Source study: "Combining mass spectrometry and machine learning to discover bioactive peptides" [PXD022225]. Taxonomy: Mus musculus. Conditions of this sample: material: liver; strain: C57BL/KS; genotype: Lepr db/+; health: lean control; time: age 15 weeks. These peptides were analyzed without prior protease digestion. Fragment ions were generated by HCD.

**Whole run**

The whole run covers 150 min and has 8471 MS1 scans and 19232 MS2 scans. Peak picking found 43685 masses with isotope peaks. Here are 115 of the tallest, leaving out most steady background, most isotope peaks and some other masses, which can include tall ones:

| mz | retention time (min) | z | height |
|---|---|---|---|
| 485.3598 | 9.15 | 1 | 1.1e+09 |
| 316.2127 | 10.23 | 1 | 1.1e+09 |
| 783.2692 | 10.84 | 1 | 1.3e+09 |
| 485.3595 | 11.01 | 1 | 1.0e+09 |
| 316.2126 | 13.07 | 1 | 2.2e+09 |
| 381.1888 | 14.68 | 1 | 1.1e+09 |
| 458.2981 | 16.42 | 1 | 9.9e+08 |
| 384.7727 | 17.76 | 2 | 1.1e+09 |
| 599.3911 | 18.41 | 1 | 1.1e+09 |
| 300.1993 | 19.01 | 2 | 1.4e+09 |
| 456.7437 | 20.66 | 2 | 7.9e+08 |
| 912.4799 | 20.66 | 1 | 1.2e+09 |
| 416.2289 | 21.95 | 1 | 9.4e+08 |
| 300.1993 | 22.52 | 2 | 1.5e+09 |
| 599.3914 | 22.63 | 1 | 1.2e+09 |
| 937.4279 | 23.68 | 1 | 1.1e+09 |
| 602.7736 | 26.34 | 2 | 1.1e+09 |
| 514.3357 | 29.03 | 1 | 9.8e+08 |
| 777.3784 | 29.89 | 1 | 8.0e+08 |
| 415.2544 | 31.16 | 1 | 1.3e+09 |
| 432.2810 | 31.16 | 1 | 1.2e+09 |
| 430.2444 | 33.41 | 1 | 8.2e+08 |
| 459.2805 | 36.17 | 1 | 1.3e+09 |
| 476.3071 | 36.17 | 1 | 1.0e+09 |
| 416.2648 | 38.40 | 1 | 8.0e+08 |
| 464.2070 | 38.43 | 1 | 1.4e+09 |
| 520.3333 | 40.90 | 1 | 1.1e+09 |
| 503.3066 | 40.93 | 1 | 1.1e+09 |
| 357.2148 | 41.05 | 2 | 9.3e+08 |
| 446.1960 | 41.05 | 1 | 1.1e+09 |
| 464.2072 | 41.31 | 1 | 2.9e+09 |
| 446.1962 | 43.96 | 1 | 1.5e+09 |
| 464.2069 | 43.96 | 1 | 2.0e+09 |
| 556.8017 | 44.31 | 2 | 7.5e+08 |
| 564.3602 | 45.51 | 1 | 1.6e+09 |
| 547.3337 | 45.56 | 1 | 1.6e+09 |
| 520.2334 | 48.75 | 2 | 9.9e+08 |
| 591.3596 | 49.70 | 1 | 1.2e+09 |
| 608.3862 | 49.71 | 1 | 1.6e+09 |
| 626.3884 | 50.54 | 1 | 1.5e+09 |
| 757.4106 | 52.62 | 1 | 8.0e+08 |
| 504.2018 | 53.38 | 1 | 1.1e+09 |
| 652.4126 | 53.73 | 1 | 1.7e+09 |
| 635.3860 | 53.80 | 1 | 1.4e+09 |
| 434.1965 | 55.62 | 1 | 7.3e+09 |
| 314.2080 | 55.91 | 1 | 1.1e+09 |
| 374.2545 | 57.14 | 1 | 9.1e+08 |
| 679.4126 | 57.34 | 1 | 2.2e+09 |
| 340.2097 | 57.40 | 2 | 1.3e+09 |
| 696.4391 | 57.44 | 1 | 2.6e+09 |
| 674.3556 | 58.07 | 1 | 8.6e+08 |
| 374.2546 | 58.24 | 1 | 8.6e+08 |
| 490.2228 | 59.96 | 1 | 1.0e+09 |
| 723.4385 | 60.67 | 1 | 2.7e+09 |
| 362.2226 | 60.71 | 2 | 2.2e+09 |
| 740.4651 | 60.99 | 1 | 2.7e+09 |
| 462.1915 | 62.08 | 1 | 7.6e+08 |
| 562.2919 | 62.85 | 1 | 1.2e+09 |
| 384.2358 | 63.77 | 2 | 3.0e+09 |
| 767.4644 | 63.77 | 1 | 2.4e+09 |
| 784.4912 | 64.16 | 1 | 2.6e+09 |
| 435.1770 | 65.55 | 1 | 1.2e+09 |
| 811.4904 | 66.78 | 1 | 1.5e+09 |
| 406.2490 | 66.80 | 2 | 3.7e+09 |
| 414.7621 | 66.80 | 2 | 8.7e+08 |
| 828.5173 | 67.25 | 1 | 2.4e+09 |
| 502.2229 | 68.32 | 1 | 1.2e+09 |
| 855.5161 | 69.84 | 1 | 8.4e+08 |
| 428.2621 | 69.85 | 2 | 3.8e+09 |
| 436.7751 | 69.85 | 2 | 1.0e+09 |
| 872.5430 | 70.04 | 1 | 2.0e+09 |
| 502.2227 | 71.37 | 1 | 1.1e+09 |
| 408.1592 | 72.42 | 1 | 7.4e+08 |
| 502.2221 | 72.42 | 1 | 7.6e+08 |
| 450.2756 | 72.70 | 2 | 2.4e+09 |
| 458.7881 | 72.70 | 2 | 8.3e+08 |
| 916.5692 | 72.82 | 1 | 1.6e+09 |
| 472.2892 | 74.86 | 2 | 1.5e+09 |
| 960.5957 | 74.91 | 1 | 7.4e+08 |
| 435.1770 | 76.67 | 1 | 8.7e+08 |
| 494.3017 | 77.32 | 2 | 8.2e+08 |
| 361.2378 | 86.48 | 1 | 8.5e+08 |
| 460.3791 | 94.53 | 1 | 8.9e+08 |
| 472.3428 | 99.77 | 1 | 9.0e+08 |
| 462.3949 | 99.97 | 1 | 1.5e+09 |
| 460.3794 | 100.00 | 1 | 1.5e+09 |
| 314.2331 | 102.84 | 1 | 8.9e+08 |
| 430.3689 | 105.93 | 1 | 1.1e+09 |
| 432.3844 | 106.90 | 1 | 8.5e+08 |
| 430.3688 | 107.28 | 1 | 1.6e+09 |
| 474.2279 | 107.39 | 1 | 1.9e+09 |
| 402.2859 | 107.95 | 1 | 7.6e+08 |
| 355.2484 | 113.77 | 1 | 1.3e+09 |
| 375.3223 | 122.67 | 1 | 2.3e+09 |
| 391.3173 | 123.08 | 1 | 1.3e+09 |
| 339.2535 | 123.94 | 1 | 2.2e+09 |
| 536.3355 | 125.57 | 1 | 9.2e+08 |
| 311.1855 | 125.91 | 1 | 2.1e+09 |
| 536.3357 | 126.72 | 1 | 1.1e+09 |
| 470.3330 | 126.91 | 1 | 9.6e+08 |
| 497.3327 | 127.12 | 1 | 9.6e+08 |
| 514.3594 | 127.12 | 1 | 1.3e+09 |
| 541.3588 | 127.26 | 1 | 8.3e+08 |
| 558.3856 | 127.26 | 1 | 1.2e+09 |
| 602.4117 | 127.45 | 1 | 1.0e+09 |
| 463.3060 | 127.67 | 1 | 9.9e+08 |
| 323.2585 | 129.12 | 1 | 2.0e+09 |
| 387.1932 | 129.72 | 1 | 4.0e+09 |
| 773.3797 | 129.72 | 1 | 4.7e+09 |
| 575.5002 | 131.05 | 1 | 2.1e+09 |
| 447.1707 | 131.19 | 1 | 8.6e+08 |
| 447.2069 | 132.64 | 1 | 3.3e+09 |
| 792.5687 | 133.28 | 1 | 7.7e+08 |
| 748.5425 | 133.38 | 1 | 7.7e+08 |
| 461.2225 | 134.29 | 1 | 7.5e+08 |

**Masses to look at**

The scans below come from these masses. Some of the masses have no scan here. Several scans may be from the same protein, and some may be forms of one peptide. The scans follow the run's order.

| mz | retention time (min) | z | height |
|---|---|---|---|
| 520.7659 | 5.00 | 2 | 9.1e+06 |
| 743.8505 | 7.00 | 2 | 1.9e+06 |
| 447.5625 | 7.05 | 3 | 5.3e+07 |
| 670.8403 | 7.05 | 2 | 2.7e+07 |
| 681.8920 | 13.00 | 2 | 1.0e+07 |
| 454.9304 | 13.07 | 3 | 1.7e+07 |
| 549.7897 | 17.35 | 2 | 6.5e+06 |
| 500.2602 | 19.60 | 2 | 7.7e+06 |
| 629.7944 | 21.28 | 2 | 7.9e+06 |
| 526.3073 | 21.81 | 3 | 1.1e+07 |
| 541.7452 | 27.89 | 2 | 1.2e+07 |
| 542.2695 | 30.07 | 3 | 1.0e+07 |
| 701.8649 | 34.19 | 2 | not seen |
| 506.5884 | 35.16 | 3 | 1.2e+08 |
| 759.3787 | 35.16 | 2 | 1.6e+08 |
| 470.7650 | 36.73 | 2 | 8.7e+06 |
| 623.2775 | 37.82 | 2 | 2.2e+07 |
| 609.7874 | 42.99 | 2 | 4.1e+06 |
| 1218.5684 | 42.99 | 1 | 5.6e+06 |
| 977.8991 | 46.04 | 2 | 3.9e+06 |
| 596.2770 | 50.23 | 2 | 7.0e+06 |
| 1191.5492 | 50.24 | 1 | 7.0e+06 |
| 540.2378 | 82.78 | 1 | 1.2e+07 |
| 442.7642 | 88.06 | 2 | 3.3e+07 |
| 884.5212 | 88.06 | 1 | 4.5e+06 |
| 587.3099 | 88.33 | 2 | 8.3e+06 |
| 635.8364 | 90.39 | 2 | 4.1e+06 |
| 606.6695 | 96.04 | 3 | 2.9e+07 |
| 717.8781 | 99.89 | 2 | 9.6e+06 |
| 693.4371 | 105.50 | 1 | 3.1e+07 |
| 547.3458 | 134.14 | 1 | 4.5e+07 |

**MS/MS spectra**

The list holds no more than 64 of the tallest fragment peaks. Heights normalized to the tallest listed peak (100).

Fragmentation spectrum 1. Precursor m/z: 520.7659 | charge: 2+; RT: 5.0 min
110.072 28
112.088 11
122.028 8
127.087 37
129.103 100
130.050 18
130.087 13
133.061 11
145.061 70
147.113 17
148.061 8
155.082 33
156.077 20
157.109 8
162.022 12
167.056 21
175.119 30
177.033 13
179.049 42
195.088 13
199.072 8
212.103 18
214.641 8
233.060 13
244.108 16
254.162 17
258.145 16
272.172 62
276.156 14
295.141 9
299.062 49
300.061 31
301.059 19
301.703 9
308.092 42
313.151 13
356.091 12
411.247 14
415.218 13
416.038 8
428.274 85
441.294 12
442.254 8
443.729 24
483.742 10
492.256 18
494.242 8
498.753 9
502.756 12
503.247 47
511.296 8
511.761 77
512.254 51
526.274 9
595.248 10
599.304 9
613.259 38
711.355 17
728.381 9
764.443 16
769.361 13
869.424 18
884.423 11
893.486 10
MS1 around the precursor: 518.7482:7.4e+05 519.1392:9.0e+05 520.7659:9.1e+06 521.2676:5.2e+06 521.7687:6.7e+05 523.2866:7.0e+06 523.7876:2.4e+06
Annotation: 175.119 (y(1)) | 272.172 (y(2)) | 428.274 (y(3)) | 728.381 (y(6)) | 415.218 (y(7)^2) | 443.729 (y(8)^2) | 492.256 (y(9)^2) | 155.082 (b(2)) | 212.103 (b(3)) | 313.151 (b(4)) | 613.259 (b(7)) | 769.361 (b(8)) | 157.109 (y(1)-H2O) | 254.162 (y(2)-H2O) | 411.247 (y(3)-NH3) | 526.274 (y(4)-NH3) | 711.355 (y(6)-NH3) | 869.424 (y(8)-NH3) | 483.742 (y(9)-NH3^2) | 295.141 (b(4)-H2O) | 595.248 (b(7)-H2O) | 127.087 (a(2)) | 511.761 (p-H2O^2) | 512.254 (p-NH3^2) | 112.088 (imm(R-NH3))
Likeliest peptide: GPGTGQDRPR (prob. 99%)

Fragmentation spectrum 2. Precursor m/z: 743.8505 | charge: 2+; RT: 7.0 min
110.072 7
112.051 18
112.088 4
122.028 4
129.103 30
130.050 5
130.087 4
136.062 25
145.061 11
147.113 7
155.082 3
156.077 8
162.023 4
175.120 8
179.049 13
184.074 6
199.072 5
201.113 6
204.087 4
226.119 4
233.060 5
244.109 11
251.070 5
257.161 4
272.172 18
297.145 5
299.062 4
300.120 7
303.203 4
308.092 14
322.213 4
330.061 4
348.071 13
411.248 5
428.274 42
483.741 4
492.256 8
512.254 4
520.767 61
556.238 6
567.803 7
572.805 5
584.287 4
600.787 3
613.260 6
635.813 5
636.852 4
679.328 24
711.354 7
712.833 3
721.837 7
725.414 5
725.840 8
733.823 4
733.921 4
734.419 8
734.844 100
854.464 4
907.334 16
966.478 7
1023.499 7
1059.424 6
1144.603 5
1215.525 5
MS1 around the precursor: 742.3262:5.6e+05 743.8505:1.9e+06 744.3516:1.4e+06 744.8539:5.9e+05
Compared with scan 1, the neutral mass is about 446.17 Da heavier. The peaks in common include that scan's y(1), y(2), y(3) and y(9)^2. Moved by the same mass: scan 1's b(7) to 1059.424 (b(11) here), b(8) to 1215.525 (b(12) here).
Annotation: 175.120 (y(1)) | 272.172 (y(2)) | 428.274 (y(3)) | 492.256 (y(9)^2) | 520.767 (y(10)^2) | 635.813 (y(12)^2) | 679.328 (y(13)^2) | 1059.424 (b(11)) | 1215.525 (b(12)) | 411.248 (y(3)-NH3) | 711.354 (y(6)-NH3) | 966.478 (y(9)-NH3) | 483.741 (y(9)-NH3^2) | 1023.499 (y(10)-NH3) | 512.254 (y(10)-NH3^2) | 199.072 (b(2)-H2O) | 300.120 (b(3)-H2O) | 734.844 (p-H2O^2) | 155.082 (internal-GP) | 556.238 (internal-PGTGQD) | 112.088 (imm(R-NH3))
Likeliest peptide: ESTEGPGTGQDRPR (prob. 99%)

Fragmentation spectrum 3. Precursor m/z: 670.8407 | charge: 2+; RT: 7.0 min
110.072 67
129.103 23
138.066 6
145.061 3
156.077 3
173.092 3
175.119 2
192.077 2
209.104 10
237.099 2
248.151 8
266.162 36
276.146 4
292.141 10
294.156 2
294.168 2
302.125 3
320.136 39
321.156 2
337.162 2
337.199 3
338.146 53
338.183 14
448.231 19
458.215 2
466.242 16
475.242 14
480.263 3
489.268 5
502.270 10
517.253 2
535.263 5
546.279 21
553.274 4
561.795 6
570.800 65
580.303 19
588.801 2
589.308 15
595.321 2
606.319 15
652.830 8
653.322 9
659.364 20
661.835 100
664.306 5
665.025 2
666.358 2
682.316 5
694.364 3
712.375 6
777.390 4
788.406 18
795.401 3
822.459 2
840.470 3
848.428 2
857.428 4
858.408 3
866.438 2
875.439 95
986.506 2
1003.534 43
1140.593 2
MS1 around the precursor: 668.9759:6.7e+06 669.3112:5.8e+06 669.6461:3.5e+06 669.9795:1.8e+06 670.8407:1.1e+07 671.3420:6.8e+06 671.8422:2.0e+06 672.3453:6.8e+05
Annotation: 338.183 (y(2)) | 475.242 (y(3)) | 546.279 (y(4)) | 659.364 (y(5)) | 788.406 (y(6)) | 875.439 (y(7)) | 1003.534 (y(8)) | 502.270 (y(8)^2) | 1140.593 (y(9)) | 570.800 (y(9)^2) | 606.319 (y(10)^2) | 338.146 (b(3)) | 466.242 (b(4)) | 553.274 (b(5)) | 682.316 (b(6)) | 795.401 (b(7)) | 866.438 (b(8)) | 580.303 (b(10)^2) | 321.156 (y(2)-NH3) | 458.215 (y(3)-NH3) | 857.428 (y(7)-H2O) | 858.408 (y(7)-NH3) | 986.506 (y(8)-NH3) | 561.795 (y(9)-H2O^2) | 320.136 (b(3)-H2O) | 448.231 (b(4)-H2O) | 535.263 (b(5)-H2O) | 664.306 (b(6)-H2O) | 777.390 (b(7)-H2O) | 848.428 (b(8)-H2O) | 173.092 (a(2)) | 661.835 (p-H2O^2) | 209.104 (internal-AH) | 266.162 (internal-HK) | 294.168 (internal-HR) | 337.199 (internal-AHK) | 110.072 (imm(H))
Likeliest peptide: EAHKSEIAHRY (prob. 90%)

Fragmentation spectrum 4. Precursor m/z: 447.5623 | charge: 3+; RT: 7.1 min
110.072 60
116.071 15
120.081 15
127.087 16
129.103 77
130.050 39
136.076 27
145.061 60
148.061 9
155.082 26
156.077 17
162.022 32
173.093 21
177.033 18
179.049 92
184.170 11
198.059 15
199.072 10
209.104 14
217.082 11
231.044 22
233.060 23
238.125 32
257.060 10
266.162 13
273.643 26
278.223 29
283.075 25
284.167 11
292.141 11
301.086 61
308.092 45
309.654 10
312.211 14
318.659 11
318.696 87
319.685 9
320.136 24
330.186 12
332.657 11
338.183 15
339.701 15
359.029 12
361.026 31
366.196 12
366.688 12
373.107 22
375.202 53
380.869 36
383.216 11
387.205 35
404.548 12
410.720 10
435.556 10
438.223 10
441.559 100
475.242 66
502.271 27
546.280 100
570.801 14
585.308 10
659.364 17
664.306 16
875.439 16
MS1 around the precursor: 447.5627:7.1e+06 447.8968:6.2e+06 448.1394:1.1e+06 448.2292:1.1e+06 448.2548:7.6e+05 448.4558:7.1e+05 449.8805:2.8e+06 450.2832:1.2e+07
Same neutral mass as scan 3, in a different charge state and at about the same time. Shared peaks include scan 3's y(2), y(3), y(4), y(5), y(7), y(8)^2 and y(9)^2.
Annotation: 338.183 (y(2)) | 475.242 (y(3)) | 238.125 (y(3)^2) | 546.280 (y(4)) | 273.643 (y(4)^2) | 659.364 (y(5)) | 330.186 (y(5)^2) | 875.439 (y(7)) | 438.223 (y(7)^2) | 502.271 (y(8)^2) | 570.801 (y(9)^2) | 380.869 (y(9)^3) | 404.548 (y(10)^3) | 320.136 (b(3)-H2O) | 664.306 (b(6)-H2O) | 332.657 (b(6)-H2O^2) | 173.093 (a(2)) | 441.559 (p-H2O^3) | 110.072 (imm(H)) | 136.076 (imm(Y))
Likeliest peptide: EAHKSEIAHRY (prob. 90%)

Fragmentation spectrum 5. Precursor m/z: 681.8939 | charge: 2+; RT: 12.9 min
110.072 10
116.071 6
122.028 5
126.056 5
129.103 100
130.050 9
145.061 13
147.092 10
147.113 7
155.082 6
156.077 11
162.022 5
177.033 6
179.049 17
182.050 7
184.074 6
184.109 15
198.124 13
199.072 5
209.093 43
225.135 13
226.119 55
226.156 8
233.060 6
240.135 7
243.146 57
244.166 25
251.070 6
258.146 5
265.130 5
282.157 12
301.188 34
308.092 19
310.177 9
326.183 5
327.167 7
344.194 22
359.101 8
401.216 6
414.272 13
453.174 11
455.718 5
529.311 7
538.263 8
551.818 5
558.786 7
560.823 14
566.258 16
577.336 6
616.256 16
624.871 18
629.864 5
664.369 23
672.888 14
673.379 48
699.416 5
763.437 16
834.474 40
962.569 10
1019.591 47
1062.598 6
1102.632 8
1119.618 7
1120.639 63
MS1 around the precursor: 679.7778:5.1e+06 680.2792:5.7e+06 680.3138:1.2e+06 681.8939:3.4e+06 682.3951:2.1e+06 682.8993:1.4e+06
Annotation: 147.113 (y(1)) | 244.166 (y(2)) | 301.188 (y(3)) | 414.272 (y(4)) | 577.336 (y(5)) | 664.369 (y(6)) | 763.437 (y(7)) | 834.474 (y(8)) | 962.569 (y(9)) | 1019.591 (y(10)) | 1120.639 (y(11)) | 560.823 (y(11)^2) | 624.871 (y(12)^2) | 243.146 (b(2)) | 344.194 (b(3)) | 401.216 (b(4)) | 529.311 (b(5)) | 699.416 (b(7)) | 1062.598 (b(10)) | 1119.618 (b(11)) | 129.103 (y(1)-H2O) | 226.156 (y(2)-H2O) | 1102.632 (y(11)-H2O) | 551.818 (y(11)-H2O^2) | 225.135 (b(2)-H2O) | 226.119 (b(2)-NH3) | 326.183 (b(3)-H2O) | 327.167 (b(3)-NH3) | 672.888 (p-H2O^2) | 673.379 (p-NH3^2) | 155.082 (internal-GP) | 240.135 (internal-AVS-H2O) | 258.146 (internal-AVS)
Likeliest peptide: NKTGKAVSYLGPK (prob. 99%)

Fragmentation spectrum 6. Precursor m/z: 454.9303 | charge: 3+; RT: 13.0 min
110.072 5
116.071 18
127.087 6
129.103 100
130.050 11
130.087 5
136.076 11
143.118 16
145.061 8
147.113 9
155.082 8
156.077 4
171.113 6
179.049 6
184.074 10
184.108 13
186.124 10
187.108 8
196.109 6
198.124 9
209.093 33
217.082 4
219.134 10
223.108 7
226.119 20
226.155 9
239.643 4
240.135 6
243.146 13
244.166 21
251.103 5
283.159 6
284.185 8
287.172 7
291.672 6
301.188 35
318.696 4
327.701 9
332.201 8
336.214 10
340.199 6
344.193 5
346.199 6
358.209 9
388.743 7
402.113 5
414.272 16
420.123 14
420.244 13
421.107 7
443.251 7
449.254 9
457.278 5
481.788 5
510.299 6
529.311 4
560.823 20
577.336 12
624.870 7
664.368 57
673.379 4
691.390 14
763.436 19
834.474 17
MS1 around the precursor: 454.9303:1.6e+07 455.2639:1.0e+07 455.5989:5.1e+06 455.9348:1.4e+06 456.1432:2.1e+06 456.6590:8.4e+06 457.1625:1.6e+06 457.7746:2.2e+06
The same neutral mass as scan 5, in a different charge state and at about the same time. The peaks in common include that scan's y(3), y(4), y(5), y(6), y(7), y(8), y(11)^2 and y(12)^2.
Annotation: 147.113 (y(1)) | 244.166 (y(2)) | 301.188 (y(3)) | 414.272 (y(4)) | 577.336 (y(5)) | 664.368 (y(6)) | 763.436 (y(7)) | 834.474 (y(8)) | 481.788 (y(9)^2) | 510.299 (y(10)^2) | 560.823 (y(11)^2) | 624.870 (y(12)^2) | 243.146 (b(2)) | 344.193 (b(3)) | 529.311 (b(5)) | 129.103 (y(1)-H2O) | 130.087 (y(1)-NH3) | 226.155 (y(2)-H2O) | 226.119 (b(2)-NH3) | 291.672 (b(6)-H2O^2) | 449.254 (p-NH3^3) | 287.172 (internal-KTG) | 358.209 (internal-TGKA) | 136.076 (imm(Y))
Likeliest peptide: NKTGKAVSYLGPK (prob. 99%)

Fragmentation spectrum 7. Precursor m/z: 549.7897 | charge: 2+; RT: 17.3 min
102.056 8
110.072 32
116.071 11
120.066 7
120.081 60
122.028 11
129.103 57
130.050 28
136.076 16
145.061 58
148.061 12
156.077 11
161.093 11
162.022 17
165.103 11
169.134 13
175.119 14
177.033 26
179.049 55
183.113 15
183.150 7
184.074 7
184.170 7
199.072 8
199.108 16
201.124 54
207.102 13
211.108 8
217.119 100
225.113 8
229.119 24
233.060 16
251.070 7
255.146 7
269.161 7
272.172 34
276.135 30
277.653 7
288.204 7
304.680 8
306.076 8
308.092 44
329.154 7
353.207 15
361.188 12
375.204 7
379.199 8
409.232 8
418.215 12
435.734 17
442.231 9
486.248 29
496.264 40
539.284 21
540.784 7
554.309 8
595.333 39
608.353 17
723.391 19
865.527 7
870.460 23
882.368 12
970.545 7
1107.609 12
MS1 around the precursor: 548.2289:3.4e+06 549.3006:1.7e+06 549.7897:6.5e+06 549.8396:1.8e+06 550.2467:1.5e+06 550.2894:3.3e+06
Annotation: 175.119 (y(1)) | 272.172 (y(2)) | 409.232 (y(3)) | 496.264 (y(4)) | 595.333 (y(5)) | 723.391 (y(6)) | 870.460 (y(7)) | 435.734 (y(7)^2) | 229.119 (b(2)) | 255.146 (y(2)-NH3) | 211.108 (b(2)-H2O) | 102.056 (a(1)) | 201.124 (a(2)) | 540.784 (p-H2O^2) | 375.204 (internal-VFQ) | 110.072 (imm(H)) | 120.081 (imm(F))
Likeliest peptide: EVFQVSHPR (prob. 99%)

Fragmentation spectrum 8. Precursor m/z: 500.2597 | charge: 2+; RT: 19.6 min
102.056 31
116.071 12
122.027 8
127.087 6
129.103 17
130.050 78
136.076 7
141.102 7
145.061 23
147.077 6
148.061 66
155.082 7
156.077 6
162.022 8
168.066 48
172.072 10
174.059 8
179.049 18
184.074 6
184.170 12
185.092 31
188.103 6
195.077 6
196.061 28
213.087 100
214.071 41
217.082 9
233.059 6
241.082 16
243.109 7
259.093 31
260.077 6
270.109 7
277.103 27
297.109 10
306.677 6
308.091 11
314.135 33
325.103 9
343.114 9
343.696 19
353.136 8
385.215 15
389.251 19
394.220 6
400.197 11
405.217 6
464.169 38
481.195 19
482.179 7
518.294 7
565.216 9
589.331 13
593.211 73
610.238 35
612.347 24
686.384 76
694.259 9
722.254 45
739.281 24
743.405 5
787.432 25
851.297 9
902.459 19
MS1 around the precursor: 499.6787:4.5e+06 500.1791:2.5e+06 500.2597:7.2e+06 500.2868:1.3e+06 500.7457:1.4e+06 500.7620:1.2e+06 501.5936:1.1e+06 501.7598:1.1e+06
Annotation: 389.251 (y(3)) | 518.294 (y(4)) | 589.331 (y(5)) | 686.384 (y(6)) | 343.696 (y(6)^2) | 787.432 (y(7)) | 394.220 (y(7)^2) | 902.459 (y(8)) | 213.087 (b(2)) | 314.135 (b(3)) | 102.056 (y(1)-H2O) | 385.215 (y(7)-H2O^2) | 195.077 (b(2)-H2O) | 185.092 (a(2))
Likeliest peptide: PDTPAELRT (prob. 99%)

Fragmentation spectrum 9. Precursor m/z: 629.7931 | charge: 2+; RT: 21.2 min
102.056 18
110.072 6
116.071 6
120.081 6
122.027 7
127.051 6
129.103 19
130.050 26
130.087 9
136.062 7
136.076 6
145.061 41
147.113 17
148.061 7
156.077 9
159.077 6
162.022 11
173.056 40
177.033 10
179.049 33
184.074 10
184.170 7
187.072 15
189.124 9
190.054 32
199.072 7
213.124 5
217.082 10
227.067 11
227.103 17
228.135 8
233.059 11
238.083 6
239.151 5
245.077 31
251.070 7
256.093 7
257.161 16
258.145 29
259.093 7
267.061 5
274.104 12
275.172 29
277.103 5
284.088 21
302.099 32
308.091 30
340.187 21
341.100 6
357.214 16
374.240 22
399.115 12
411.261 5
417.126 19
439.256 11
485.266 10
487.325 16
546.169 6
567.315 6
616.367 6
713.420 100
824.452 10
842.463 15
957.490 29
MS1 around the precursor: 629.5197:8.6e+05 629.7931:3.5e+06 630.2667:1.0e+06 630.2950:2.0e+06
Annotation: 147.113 (y(1)) | 275.172 (y(2)) | 374.240 (y(3)) | 487.325 (y(4)) | 616.367 (y(5)) | 713.420 (y(6)) | 357.214 (y(6)^2) | 842.463 (y(7)) | 957.490 (y(8)) | 173.056 (b(2)) | 302.099 (b(3)) | 417.126 (b(4)) | 546.169 (b(5)) | 129.103 (y(1)-H2O) | 130.087 (y(1)-NH3) | 257.161 (y(2)-H2O) | 258.145 (y(2)-NH3) | 824.452 (y(7)-H2O) | 284.088 (b(3)-H2O) | 399.115 (b(4)-H2O) | 145.061 (a(2)) | 274.104 (a(3)) | 159.077 (internal-GE-CO) | 187.072 (internal-GE) | 217.082 (internal-ED-CO) | 227.067 (internal-ED-H2O) | 227.103 (internal-EP) | 228.135 (internal-VQ) | 245.077 (internal-ED) | 340.187 (internal-PEL) | 439.256 (internal-PELV) | 567.315 (internal-PELVQ) | 102.056 (imm(E))
Likeliest peptide: DGEDEPELVQK (prob. 99%)

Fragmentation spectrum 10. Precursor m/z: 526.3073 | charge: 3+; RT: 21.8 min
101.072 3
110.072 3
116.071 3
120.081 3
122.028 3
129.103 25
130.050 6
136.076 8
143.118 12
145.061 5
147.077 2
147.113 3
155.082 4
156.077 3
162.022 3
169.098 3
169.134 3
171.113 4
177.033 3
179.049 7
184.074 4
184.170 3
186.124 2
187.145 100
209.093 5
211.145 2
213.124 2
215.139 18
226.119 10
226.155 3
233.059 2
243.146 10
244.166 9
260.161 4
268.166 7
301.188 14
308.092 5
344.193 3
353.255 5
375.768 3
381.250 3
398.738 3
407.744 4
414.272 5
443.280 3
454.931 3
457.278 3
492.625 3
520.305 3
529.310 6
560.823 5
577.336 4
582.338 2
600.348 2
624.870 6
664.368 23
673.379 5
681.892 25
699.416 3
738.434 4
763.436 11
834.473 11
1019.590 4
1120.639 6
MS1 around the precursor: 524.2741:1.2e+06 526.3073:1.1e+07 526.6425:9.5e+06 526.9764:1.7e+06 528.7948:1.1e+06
Compared with scan 5, this peptide measures about 214.13 Da heavier. Recurring here: scan 5's y(5), y(6), y(7), y(8), y(10), y(11), y(11)^2 and y(12)^2. Shifted by that mass: that scan's b(2) to 457.278 (b(4) here).
Annotation: 147.113 (y(1)) | 244.166 (y(2)) | 301.188 (y(3)) | 414.272 (y(4)) | 577.336 (y(5)) | 664.368 (y(6)) | 763.436 (y(7)) | 834.473 (y(8)) | 1019.590 (y(10)) | 1120.639 (y(11)) | 560.823 (y(11)^2) | 624.870 (y(12)^2) | 681.892 (y(13)^2) | 454.931 (y(13)^3) | 738.434 (y(14)^2) | 492.625 (y(14)^3) | 215.139 (b(2)) | 457.278 (b(4)) | 407.744 (b(8)^2) | 129.103 (y(1)-H2O) | 226.155 (y(2)-H2O) | 673.379 (y(13)-NH3^2) | 398.738 (b(8)-H2O^2) | 187.145 (a(2)) | 520.305 (p-H2O^3) | 143.118 (internal-AV-CO) | 155.082 (internal-GP) | 171.113 (internal-AV) | 186.124 (internal-GK) | 243.146 (internal-NK) | 268.166 (internal-LGP) | 344.193 (internal-NKT) | 136.076 (imm(Y))
Likeliest peptide: TLNKTGKAVSYLGPK (prob. 99%)

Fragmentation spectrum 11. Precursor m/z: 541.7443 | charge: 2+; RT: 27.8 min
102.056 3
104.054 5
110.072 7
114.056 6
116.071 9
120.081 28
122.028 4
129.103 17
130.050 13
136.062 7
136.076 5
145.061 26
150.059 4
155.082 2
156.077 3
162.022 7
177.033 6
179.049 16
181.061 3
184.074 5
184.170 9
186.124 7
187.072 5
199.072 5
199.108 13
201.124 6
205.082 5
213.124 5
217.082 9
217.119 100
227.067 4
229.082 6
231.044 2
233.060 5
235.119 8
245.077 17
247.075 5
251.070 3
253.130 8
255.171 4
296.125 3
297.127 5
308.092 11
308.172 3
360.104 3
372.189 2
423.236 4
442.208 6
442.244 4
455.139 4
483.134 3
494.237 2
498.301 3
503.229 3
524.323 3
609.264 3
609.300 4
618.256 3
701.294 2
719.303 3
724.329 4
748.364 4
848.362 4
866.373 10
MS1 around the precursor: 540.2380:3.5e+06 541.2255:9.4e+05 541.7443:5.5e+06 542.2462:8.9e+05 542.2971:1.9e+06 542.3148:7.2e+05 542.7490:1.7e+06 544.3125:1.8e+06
Annotation: 217.119 (y(2)) | 186.124 (b(2)) | 372.189 (b(4)) | 503.229 (b(5)) | 618.256 (b(6)) | 719.303 (b(7)) | 866.373 (b(8)) | 102.056 (y(1)-H2O) | 199.108 (y(2)-H2O) | 701.294 (b(7)-H2O) | 848.362 (b(8)-H2O) | 104.054 (imm(M)) | 120.081 (imm(F))
Likeliest peptide: GKGEMDTFPT (prob. 95%)

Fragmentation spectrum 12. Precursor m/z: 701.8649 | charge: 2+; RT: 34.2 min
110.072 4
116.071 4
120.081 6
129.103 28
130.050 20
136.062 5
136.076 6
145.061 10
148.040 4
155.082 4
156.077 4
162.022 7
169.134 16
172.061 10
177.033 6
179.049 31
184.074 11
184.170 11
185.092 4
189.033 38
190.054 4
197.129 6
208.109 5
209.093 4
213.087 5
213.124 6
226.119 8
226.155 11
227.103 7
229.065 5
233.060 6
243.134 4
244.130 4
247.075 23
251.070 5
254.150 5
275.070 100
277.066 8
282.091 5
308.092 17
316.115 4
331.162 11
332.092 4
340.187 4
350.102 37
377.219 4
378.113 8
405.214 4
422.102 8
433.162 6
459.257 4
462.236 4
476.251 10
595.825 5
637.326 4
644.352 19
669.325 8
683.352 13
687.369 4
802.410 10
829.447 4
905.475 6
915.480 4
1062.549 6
Annotation: 331.162 (y(3)) | 459.257 (y(4)) | 687.369 (y(6)) | 915.480 (y(8)) | 1062.549 (y(9)) | 595.825 (y(10)^2) | 644.352 (y(11)^2) | 213.087 (b(2)) | 829.447 (b(7)) | 185.092 (a(2)) | 120.081 (imm(F))
Likeliest peptide: DPKFEVIDKPQS (prob. 90%)

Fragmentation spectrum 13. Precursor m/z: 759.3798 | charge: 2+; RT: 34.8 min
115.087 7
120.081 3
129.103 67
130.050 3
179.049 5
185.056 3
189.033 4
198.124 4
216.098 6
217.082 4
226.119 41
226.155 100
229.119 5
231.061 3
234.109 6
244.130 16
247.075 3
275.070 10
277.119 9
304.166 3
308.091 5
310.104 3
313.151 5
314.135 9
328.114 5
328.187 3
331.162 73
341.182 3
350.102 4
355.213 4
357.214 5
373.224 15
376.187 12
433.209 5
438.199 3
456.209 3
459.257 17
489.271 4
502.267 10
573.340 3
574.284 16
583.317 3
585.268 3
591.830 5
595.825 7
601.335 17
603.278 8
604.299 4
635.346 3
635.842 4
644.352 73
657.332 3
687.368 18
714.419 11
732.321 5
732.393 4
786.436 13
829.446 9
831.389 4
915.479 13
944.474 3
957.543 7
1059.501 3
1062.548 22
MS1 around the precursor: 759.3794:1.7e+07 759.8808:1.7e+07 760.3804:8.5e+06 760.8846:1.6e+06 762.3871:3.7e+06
Compared with scan 12, this peptide measures about 115.03 Da heavier. Shared peaks include scan 12's y(3), y(4), y(6), y(8), y(9), y(10)^2 and y(11)^2. Moved by the same mass: that scan's b(2) to 328.114 (b(3) here), b(7) to 944.474 (b(8) here).
Annotation: 234.109 (y(2)) | 331.162 (y(3)) | 459.257 (y(4)) | 574.284 (y(5)) | 687.368 (y(6)) | 786.436 (y(7)) | 915.479 (y(8)) | 1062.548 (y(9)) | 595.825 (y(10)^2) | 644.352 (y(11)^2) | 231.061 (b(2)) | 328.114 (b(3)) | 456.209 (b(4)) | 603.278 (b(5)) | 732.321 (b(6)) | 831.389 (b(7)) | 944.474 (b(8)) | 1059.501 (b(9)) | 216.098 (y(2)-H2O) | 217.082 (y(2)-NH3) | 313.151 (y(3)-H2O) | 314.135 (y(3)-NH3) | 635.346 (y(11)-H2O^2) | 635.842 (y(11)-NH3^2) | 310.104 (b(3)-H2O) | 438.199 (b(4)-H2O) | 585.268 (b(5)-H2O) | 198.124 (internal-PQ-CO) | 226.119 (internal-PQ) | 226.155 (internal-PK) | 229.119 (internal-EV) | 244.130 (internal-DK) | 277.119 (internal-FE) | 328.187 (internal-VID) | 341.182 (internal-DPK) | 357.214 (internal-IDK) | 373.224 (internal-PKF) | 376.187 (internal-FEV) | 489.271 (internal-FEVI) | 502.267 (internal-PKFE) | 601.335 (internal-PKFEV) | 714.419 (internal-PKFEVI) | 120.081 (imm(F))
Likeliest peptide: DDPKFEVIDKPQS (prob. 99%)

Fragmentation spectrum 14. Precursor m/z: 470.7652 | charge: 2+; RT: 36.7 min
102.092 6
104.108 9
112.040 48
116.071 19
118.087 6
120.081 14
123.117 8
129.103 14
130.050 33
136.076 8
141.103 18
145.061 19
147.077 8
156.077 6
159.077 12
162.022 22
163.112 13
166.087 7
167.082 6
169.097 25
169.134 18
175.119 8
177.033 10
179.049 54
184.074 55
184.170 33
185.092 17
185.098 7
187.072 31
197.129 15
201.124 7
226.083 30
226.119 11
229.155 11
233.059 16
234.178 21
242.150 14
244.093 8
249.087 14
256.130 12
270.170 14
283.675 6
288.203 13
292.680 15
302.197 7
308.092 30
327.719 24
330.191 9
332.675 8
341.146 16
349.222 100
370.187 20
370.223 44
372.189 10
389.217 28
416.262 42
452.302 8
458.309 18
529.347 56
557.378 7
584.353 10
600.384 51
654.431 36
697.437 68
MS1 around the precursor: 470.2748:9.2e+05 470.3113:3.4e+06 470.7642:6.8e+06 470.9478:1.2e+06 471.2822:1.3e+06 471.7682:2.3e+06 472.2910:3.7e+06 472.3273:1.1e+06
Annotation: no ion series assigned
Likeliest peptide: unassigned

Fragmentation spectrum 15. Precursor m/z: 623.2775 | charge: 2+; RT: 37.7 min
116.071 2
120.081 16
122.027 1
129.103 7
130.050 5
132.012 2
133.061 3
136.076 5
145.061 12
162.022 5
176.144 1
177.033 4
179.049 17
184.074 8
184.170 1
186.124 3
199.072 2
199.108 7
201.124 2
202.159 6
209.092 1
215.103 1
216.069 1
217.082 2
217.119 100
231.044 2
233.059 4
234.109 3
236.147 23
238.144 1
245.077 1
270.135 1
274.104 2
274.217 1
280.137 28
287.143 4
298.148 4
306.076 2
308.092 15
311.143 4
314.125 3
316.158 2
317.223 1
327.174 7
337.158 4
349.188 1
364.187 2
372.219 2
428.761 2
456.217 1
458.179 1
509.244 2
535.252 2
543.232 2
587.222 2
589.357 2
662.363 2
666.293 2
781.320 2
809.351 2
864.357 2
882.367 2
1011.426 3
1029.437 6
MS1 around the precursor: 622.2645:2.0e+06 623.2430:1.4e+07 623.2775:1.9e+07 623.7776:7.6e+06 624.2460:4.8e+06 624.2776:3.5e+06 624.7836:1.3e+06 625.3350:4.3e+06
Compared with scan 11, the neutral mass is about 163.07 Da heavier. Shared peaks include that scan's y(2). Shifted by that mass: scan 11's b(2) to 349.188 (b(3) here), b(4) to 535.252 (b(5) here), b(5) to 666.293 (b(6) here), b(6) to 781.320 (b(7) here), b(7) to 882.367 (b(8) here).
Annotation: 217.119 (y(2)) | 364.187 (y(3)) | 349.188 (b(3)) | 535.252 (b(5)) | 666.293 (b(6)) | 781.320 (b(7)) | 882.367 (b(8)) | 1029.437 (b(9)) | 199.108 (y(2)-H2O) | 864.357 (b(8)-H2O) | 1011.426 (b(9)-H2O) | 186.124 (internal-GK) | 199.072 (internal-DT-H2O) | 217.082 (internal-DT) | 120.081 (imm(F)) | 136.076 (imm(Y))
Likeliest peptide: YGKGEMDTFPT (prob. 99%)

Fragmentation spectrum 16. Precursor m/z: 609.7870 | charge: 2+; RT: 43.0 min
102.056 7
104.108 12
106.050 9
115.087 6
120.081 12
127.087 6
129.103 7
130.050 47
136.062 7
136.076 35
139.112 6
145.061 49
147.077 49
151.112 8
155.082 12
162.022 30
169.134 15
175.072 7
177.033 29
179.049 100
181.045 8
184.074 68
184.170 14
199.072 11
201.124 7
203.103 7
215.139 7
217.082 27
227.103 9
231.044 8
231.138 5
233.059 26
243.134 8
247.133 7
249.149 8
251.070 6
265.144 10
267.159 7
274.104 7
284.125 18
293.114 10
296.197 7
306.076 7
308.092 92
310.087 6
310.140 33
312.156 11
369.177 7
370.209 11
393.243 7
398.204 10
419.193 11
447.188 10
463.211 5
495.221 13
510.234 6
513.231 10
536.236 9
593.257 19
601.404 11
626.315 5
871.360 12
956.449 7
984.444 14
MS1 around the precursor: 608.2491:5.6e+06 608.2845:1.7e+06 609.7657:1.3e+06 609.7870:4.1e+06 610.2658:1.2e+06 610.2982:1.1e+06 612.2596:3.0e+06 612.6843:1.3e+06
Annotation: 147.077 (y(1)) | 310.140 (y(2)) | 536.236 (y(4)) | 593.257 (y(5)) | 145.061 (b(2)) | 398.204 (b(5)) | 513.231 (b(6)) | 626.315 (b(7)) | 130.050 (y(1)-NH3) | 293.114 (y(2)-NH3) | 184.074 (b(3)-H2O) | 495.221 (b(6)-H2O) | 370.209 (a(5)) | 284.125 (internal-GPE) | 312.156 (internal-PVD) | 369.177 (internal-GPVD) | 447.188 (internal-GPEY) | 102.056 (imm(E)) | 136.076 (imm(Y))
Likeliest peptide: SGGPVDIGPEYQ (prob. 99%)

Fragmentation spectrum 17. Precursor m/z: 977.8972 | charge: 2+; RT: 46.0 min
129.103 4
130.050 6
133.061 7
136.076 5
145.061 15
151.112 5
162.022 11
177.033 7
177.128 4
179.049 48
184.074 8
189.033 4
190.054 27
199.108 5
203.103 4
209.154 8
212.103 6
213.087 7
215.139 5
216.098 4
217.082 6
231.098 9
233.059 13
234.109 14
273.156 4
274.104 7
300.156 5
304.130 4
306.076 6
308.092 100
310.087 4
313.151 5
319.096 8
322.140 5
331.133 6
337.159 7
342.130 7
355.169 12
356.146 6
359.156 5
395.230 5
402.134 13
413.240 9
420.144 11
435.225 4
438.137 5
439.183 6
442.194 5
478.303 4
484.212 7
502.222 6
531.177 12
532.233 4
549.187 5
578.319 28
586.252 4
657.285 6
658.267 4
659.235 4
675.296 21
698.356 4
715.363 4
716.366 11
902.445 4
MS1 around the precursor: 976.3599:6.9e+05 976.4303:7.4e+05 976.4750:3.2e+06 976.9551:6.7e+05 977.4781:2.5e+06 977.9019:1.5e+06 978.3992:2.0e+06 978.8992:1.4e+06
Annotation: 133.061 (y(1)) | 234.109 (y(2)) | 675.296 (y(6)) | 190.054 (b(1)) | 319.096 (b(2)) | 420.144 (b(3)) | 549.187 (b(4)) | 216.098 (y(2)-H2O) | 217.082 (y(2)-NH3) | 657.285 (y(6)-H2O) | 658.267 (y(6)-NH3) | 356.146 (b(3)-CH4SO) | 402.134 (b(3)-H2O) | 531.177 (b(4)-H2O) | 659.235 (b(5)-H2O) | 313.151 (internal-PNT) | 359.156 (internal-TEQ) | 442.194 (internal-PNTE)
Likeliest peptide: [Acetyl]-M[Oxidation]ETEQPEETFPNTETN (prob. 90%)

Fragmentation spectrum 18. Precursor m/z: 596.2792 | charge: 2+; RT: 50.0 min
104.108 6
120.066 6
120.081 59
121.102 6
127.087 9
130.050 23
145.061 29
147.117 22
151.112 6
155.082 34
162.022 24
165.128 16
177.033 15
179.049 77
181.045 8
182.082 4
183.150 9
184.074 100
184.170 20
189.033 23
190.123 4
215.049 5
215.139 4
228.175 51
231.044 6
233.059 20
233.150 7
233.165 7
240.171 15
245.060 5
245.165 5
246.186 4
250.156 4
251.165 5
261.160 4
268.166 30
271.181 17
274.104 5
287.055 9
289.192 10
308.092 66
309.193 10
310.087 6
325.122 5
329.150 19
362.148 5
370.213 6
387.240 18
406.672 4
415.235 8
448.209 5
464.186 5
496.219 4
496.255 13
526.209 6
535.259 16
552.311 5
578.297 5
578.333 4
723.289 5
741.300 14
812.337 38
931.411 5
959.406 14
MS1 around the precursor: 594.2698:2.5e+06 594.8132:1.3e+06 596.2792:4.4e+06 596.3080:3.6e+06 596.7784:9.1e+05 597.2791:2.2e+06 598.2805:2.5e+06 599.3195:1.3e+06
Annotation: 120.066 (y(1)) | 233.150 (y(2)) | 526.209 (b(4)) | 741.300 (b(6)) | 812.337 (b(7)) | 406.672 (b(7)^2) | 959.406 (b(8)) | 215.139 (y(2)-H2O) | 723.289 (b(6)-H2O) | 362.148 (b(6)-H2O^2) | 931.411 (a(8)) | 120.081 (imm(F))
Likeliest peptide: [Acetyl]-MNHTSQAFIT (prob. 99%)

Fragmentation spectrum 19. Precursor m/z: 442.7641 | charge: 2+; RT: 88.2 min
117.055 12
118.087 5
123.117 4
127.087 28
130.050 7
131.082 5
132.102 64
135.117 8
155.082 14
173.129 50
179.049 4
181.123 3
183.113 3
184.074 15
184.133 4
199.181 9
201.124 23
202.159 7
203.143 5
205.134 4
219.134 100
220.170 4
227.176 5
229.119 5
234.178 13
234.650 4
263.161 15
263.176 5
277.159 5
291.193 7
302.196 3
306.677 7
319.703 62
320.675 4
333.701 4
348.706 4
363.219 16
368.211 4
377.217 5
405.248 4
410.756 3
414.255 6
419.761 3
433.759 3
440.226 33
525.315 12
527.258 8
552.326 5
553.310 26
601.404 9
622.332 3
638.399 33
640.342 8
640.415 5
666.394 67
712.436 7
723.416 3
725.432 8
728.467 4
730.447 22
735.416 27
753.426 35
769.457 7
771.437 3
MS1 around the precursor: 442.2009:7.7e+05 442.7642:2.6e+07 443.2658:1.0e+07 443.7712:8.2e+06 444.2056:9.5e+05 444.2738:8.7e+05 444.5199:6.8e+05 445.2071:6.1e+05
Annotation: 132.102 (y(1)) | 219.134 (y(2)) | 601.404 (y(5)) | 730.447 (y(6)) | 414.255 (y(7)^2) | 155.082 (b(2)) | 440.226 (b(4)) | 553.310 (b(5)) | 277.159 (b(5)^2) | 666.394 (b(6)) | 333.701 (b(6)^2) | 753.426 (b(7)) | 377.217 (b(7)^2) | 201.124 (y(2)-H2O) | 712.436 (y(6)-H2O) | 405.248 (y(7)-H2O^2) | 735.416 (b(7)-H2O) | 368.211 (b(7)-H2O^2) | 127.087 (a(2)) | 525.315 (a(5)) | 638.399 (a(6)) | 725.432 (a(7)) | 433.759 (p-H2O^2) | 199.181 (internal-IL-CO) | 227.176 (internal-IL)
Likeliest peptide: GPERILSI (prob. 95%)

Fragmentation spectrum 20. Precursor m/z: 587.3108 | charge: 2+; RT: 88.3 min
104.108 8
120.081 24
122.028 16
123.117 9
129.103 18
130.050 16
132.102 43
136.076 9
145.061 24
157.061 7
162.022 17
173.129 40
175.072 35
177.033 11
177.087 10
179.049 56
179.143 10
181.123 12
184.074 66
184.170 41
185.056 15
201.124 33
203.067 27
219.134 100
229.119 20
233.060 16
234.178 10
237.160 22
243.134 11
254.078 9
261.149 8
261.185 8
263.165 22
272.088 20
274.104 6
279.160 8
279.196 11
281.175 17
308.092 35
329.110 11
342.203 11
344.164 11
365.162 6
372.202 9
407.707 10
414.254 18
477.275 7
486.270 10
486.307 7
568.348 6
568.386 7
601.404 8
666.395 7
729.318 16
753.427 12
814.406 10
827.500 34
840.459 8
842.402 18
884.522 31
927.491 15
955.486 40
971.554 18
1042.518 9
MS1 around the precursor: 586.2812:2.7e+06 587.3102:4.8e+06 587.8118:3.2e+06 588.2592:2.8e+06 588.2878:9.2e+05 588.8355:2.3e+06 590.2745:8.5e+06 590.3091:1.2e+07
Relative to scan 19, this peptide measures about 289.09 Da heavier. Shared peaks include scan 19's y(1), y(2), y(5) and y(7)^2. Shifted by that mass: that scan's b(4) to 729.318 (b(7) here), b(5) to 842.402 (b(8) here), b(6) to 955.486 (b(9) here), b(7) to 1042.518 (b(10) here).
Annotation: 132.102 (y(1)) | 219.134 (y(2)) | 601.404 (y(5)) | 827.500 (y(7)) | 414.254 (y(7)^2) | 884.522 (y(8)) | 971.554 (y(9)) | 203.067 (b(2)) | 729.318 (b(7)) | 365.162 (b(7)^2) | 842.402 (b(8)) | 955.486 (b(9)) | 1042.518 (b(10)) | 201.124 (y(2)-H2O) | 477.275 (y(9)-H2O^2) | 185.056 (b(2)-H2O) | 272.088 (b(3)-H2O) | 329.110 (b(4)-H2O) | 175.072 (a(2)) | 814.406 (a(8)) | 927.491 (a(9)) | 145.061 (internal-SG)
Likeliest peptide: DSSGPERILSI (prob. 99%)

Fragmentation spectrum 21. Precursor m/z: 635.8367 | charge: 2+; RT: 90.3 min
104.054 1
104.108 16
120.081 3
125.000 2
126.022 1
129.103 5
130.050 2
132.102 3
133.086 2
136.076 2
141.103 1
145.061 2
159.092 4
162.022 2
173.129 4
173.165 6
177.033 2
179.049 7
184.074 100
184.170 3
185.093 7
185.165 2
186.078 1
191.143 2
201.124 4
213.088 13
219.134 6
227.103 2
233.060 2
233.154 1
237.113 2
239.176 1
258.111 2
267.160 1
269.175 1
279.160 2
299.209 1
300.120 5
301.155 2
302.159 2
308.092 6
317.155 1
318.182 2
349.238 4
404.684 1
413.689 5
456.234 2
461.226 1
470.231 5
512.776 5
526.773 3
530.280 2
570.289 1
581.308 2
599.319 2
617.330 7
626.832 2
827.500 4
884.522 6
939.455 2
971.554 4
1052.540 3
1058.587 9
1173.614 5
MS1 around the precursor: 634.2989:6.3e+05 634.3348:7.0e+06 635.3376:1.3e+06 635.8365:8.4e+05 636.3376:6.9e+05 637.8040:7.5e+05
Relative to scan 20, this peptide measures about 97.05 Da heavier. The peaks in common include scan 20's y(1), y(2), y(7), y(8) and y(9). Shifted by that mass, divided by the ion's charge: scan 20's b(2) to 300.120 (b(3) here), b(7)^2 to 413.689 (b(8)^2 here), b(8) to 939.455 (b(9) here), b(9) to 1052.540 (b(10) here).
Annotation: 132.102 (y(1)) | 219.134 (y(2)) | 827.500 (y(7)) | 884.522 (y(8)) | 971.554 (y(9)) | 1058.587 (y(10)) | 1173.614 (y(11)) | 213.088 (b(2)) | 300.120 (b(3)) | 413.689 (b(8)^2) | 939.455 (b(9)) | 470.231 (b(9)^2) | 1052.540 (b(10)) | 526.773 (b(10)^2) | 570.289 (b(11)^2) | 201.124 (y(2)-H2O) | 404.684 (b(8)-H2O^2) | 461.226 (b(9)-H2O^2) | 185.093 (a(2)) | 626.832 (p-H2O^2)
Likeliest peptide: PDSSGPERILSI (prob. 99%)

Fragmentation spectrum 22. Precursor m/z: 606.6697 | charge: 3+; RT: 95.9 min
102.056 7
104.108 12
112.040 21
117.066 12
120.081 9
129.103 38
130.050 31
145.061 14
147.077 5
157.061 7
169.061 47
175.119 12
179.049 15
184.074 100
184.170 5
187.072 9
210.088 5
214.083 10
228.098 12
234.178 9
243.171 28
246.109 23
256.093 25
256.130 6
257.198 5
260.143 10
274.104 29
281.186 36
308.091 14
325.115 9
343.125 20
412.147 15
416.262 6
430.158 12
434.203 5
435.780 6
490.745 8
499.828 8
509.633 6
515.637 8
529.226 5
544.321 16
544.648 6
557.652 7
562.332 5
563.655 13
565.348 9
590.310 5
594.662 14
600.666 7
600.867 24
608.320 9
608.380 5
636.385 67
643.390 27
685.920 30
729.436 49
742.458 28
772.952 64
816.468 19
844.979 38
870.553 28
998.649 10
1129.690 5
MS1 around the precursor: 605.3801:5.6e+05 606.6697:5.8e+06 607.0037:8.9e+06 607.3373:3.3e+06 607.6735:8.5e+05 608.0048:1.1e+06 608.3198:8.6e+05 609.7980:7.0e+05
Annotation: 175.119 (y(1)) | 416.262 (y(3)) | 544.321 (y(4)) | 643.390 (y(5)) | 742.458 (y(6)) | 870.553 (y(7)) | 435.780 (y(7)^2) | 998.649 (y(8)) | 499.828 (y(8)^2) | 1129.690 (y(9)) | 565.348 (y(9)^2) | 600.867 (y(10)^2) | 636.385 (y(11)^2) | 685.920 (y(12)^2) | 729.436 (y(13)^2) | 772.952 (y(14)^2) | 515.637 (y(14)^3) | 816.468 (y(15)^2) | 544.648 (y(15)^3) | 844.979 (y(16)^2) | 563.655 (y(16)^3) | 130.050 (b(1)) | 187.072 (b(2)) | 274.104 (b(3)) | 169.061 (b(2)-H2O) | 256.093 (b(3)-H2O) | 343.125 (b(4)-H2O) | 430.158 (b(5)-H2O) | 529.226 (b(6)-H2O) | 102.056 (a(1)) | 246.109 (a(3)) | 600.666 (p-H2O^3) | 117.066 (internal-GS-CO) | 145.061 (internal-GS) | 257.198 (internal-KK) | 260.143 (internal-MK)
Likeliest peptide: [Acetyl]-SGSSSVAAMKKVVQQLR (prob. 99%)

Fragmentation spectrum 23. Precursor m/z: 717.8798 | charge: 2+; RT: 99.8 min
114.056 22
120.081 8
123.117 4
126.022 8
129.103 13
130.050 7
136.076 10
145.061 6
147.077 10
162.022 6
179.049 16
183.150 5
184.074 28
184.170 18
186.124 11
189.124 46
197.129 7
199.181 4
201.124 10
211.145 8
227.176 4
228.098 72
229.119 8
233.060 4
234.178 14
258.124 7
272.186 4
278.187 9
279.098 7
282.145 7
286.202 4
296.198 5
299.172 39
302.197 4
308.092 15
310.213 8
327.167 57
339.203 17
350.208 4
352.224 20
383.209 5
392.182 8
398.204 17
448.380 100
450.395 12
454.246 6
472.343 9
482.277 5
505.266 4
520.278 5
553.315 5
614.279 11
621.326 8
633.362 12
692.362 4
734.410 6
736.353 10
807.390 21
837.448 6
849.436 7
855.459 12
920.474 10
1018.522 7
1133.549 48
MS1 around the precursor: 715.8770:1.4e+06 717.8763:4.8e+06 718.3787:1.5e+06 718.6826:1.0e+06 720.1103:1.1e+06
Annotation: 189.124 (y(2)) | 114.056 (b(1)) | 228.098 (b(2)) | 327.167 (b(3)) | 398.204 (b(4)) | 614.279 (b(6)) | 855.459 (b(8)) | 1018.522 (b(9)) | 1133.549 (b(10)) | 837.448 (b(8)-H2O) | 299.172 (a(3)) | 392.182 (internal-LYD) | 505.266 (internal-LYDI) | 520.278 (internal-KLYD) | 136.076 (imm(Y))
Likeliest peptide: [Acetyl]-ANVADTKLYDILG (prob. 99%)

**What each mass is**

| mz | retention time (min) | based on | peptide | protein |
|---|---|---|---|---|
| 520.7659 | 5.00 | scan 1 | GPGTGQDRPR | Cyp27a1 |
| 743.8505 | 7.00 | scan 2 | ESTEGPGTGQDRPR | Cyp27a1 |
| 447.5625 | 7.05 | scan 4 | EAHKSEIAHRY | Alb |
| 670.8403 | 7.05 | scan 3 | EAHKSEIAHRY | Alb |
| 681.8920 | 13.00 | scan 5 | NKTGKAVSYLGPK | Atox1 |
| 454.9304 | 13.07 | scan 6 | NKTGKAVSYLGPK | Atox1 |
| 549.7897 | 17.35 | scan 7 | EVFQVSHPR | Gstz1 |
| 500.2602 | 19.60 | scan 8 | PDTPAELRT | Gstz1 |
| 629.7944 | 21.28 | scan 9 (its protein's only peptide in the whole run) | DGEDEPELVQK | Clpp (rests on one peptide) |
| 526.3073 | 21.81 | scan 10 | TLNKTGKAVSYLGPK | Atox1 |
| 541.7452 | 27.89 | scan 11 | GKGEMDTFPT | Atp5pf |
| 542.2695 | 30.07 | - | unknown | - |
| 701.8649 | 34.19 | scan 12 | DPKFEVIDKPQS | Atp5pf |
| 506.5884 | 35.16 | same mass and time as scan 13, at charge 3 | DDPKFEVIDKPQS | Atp5pf |
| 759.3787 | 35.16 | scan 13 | DDPKFEVIDKPQS | Atp5pf |
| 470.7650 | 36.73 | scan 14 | unknown | - |
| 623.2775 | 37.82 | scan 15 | YGKGEMDTFPT | Atp5pf |
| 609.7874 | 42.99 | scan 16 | SGGPVDIGPEYQ | Atp5pf |
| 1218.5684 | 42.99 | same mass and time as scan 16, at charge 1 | SGGPVDIGPEYQ | Atp5pf |
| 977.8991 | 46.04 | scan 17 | [Acetyl]-M[Oxidation]ETEQPEETFPNTETN | Hnrnpk |
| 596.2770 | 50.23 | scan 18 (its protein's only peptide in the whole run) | [Acetyl]-MNHTSQAFIT | Ifitm3 (rests on one peptide) |
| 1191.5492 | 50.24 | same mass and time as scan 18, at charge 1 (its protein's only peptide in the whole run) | [Acetyl]-MNHTSQAFIT | Ifitm3 (rests on one peptide) |
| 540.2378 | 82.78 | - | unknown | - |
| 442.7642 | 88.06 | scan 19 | GPERILSI | Hnrnpk |
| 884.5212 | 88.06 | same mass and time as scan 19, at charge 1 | GPERILSI | Hnrnpk |
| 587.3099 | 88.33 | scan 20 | DSSGPERILSI | Hnrnpk |
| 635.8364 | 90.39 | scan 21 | PDSSGPERILSI | Hnrnpk |
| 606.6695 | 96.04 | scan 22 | [Acetyl]-SGSSSVAAMKKVVQQLR | Gng5 |
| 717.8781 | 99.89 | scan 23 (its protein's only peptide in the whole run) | [Acetyl]-ANVADTKLYDILG | Dnaja2 (rests on one peptide) |
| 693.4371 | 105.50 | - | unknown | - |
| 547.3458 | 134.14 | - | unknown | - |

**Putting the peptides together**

- Scans 1 and 2: 2 peptides of Sterol 26-hydroxylase, mitochondrial (Cyp27a1, Q9DBG1). These scans cover residues 42-55 of its 533 residues.
- Scans 5, 6 and 10: 2 peptides of Copper transport protein ATOX1 (Atox1, O08997). These scans cover residues 54-68 of its 68 residues.
- Scans 7 and 8: 2 peptides of Maleylacetoacetate isomerase (Gstz1, Q9WVL0). These scans cover residues 197-205 and 208-216 of its 216 residues.
- Scans 11, 12, 13, 15 and 16: 5 peptides of ATP synthase peripheral stalk subunit F6, mitochondrial (Atp5pf, P97450). These scans cover residues 57-68, 82-92 and 96-108 of its 108 residues.
- Scans 17, 19, 20 and 21: 4 peptides of Heterogeneous nuclear ribonucleoprotein K (Hnrnpk, P61979). These scans cover residues 1-16 and 79-90 of its 463 residues.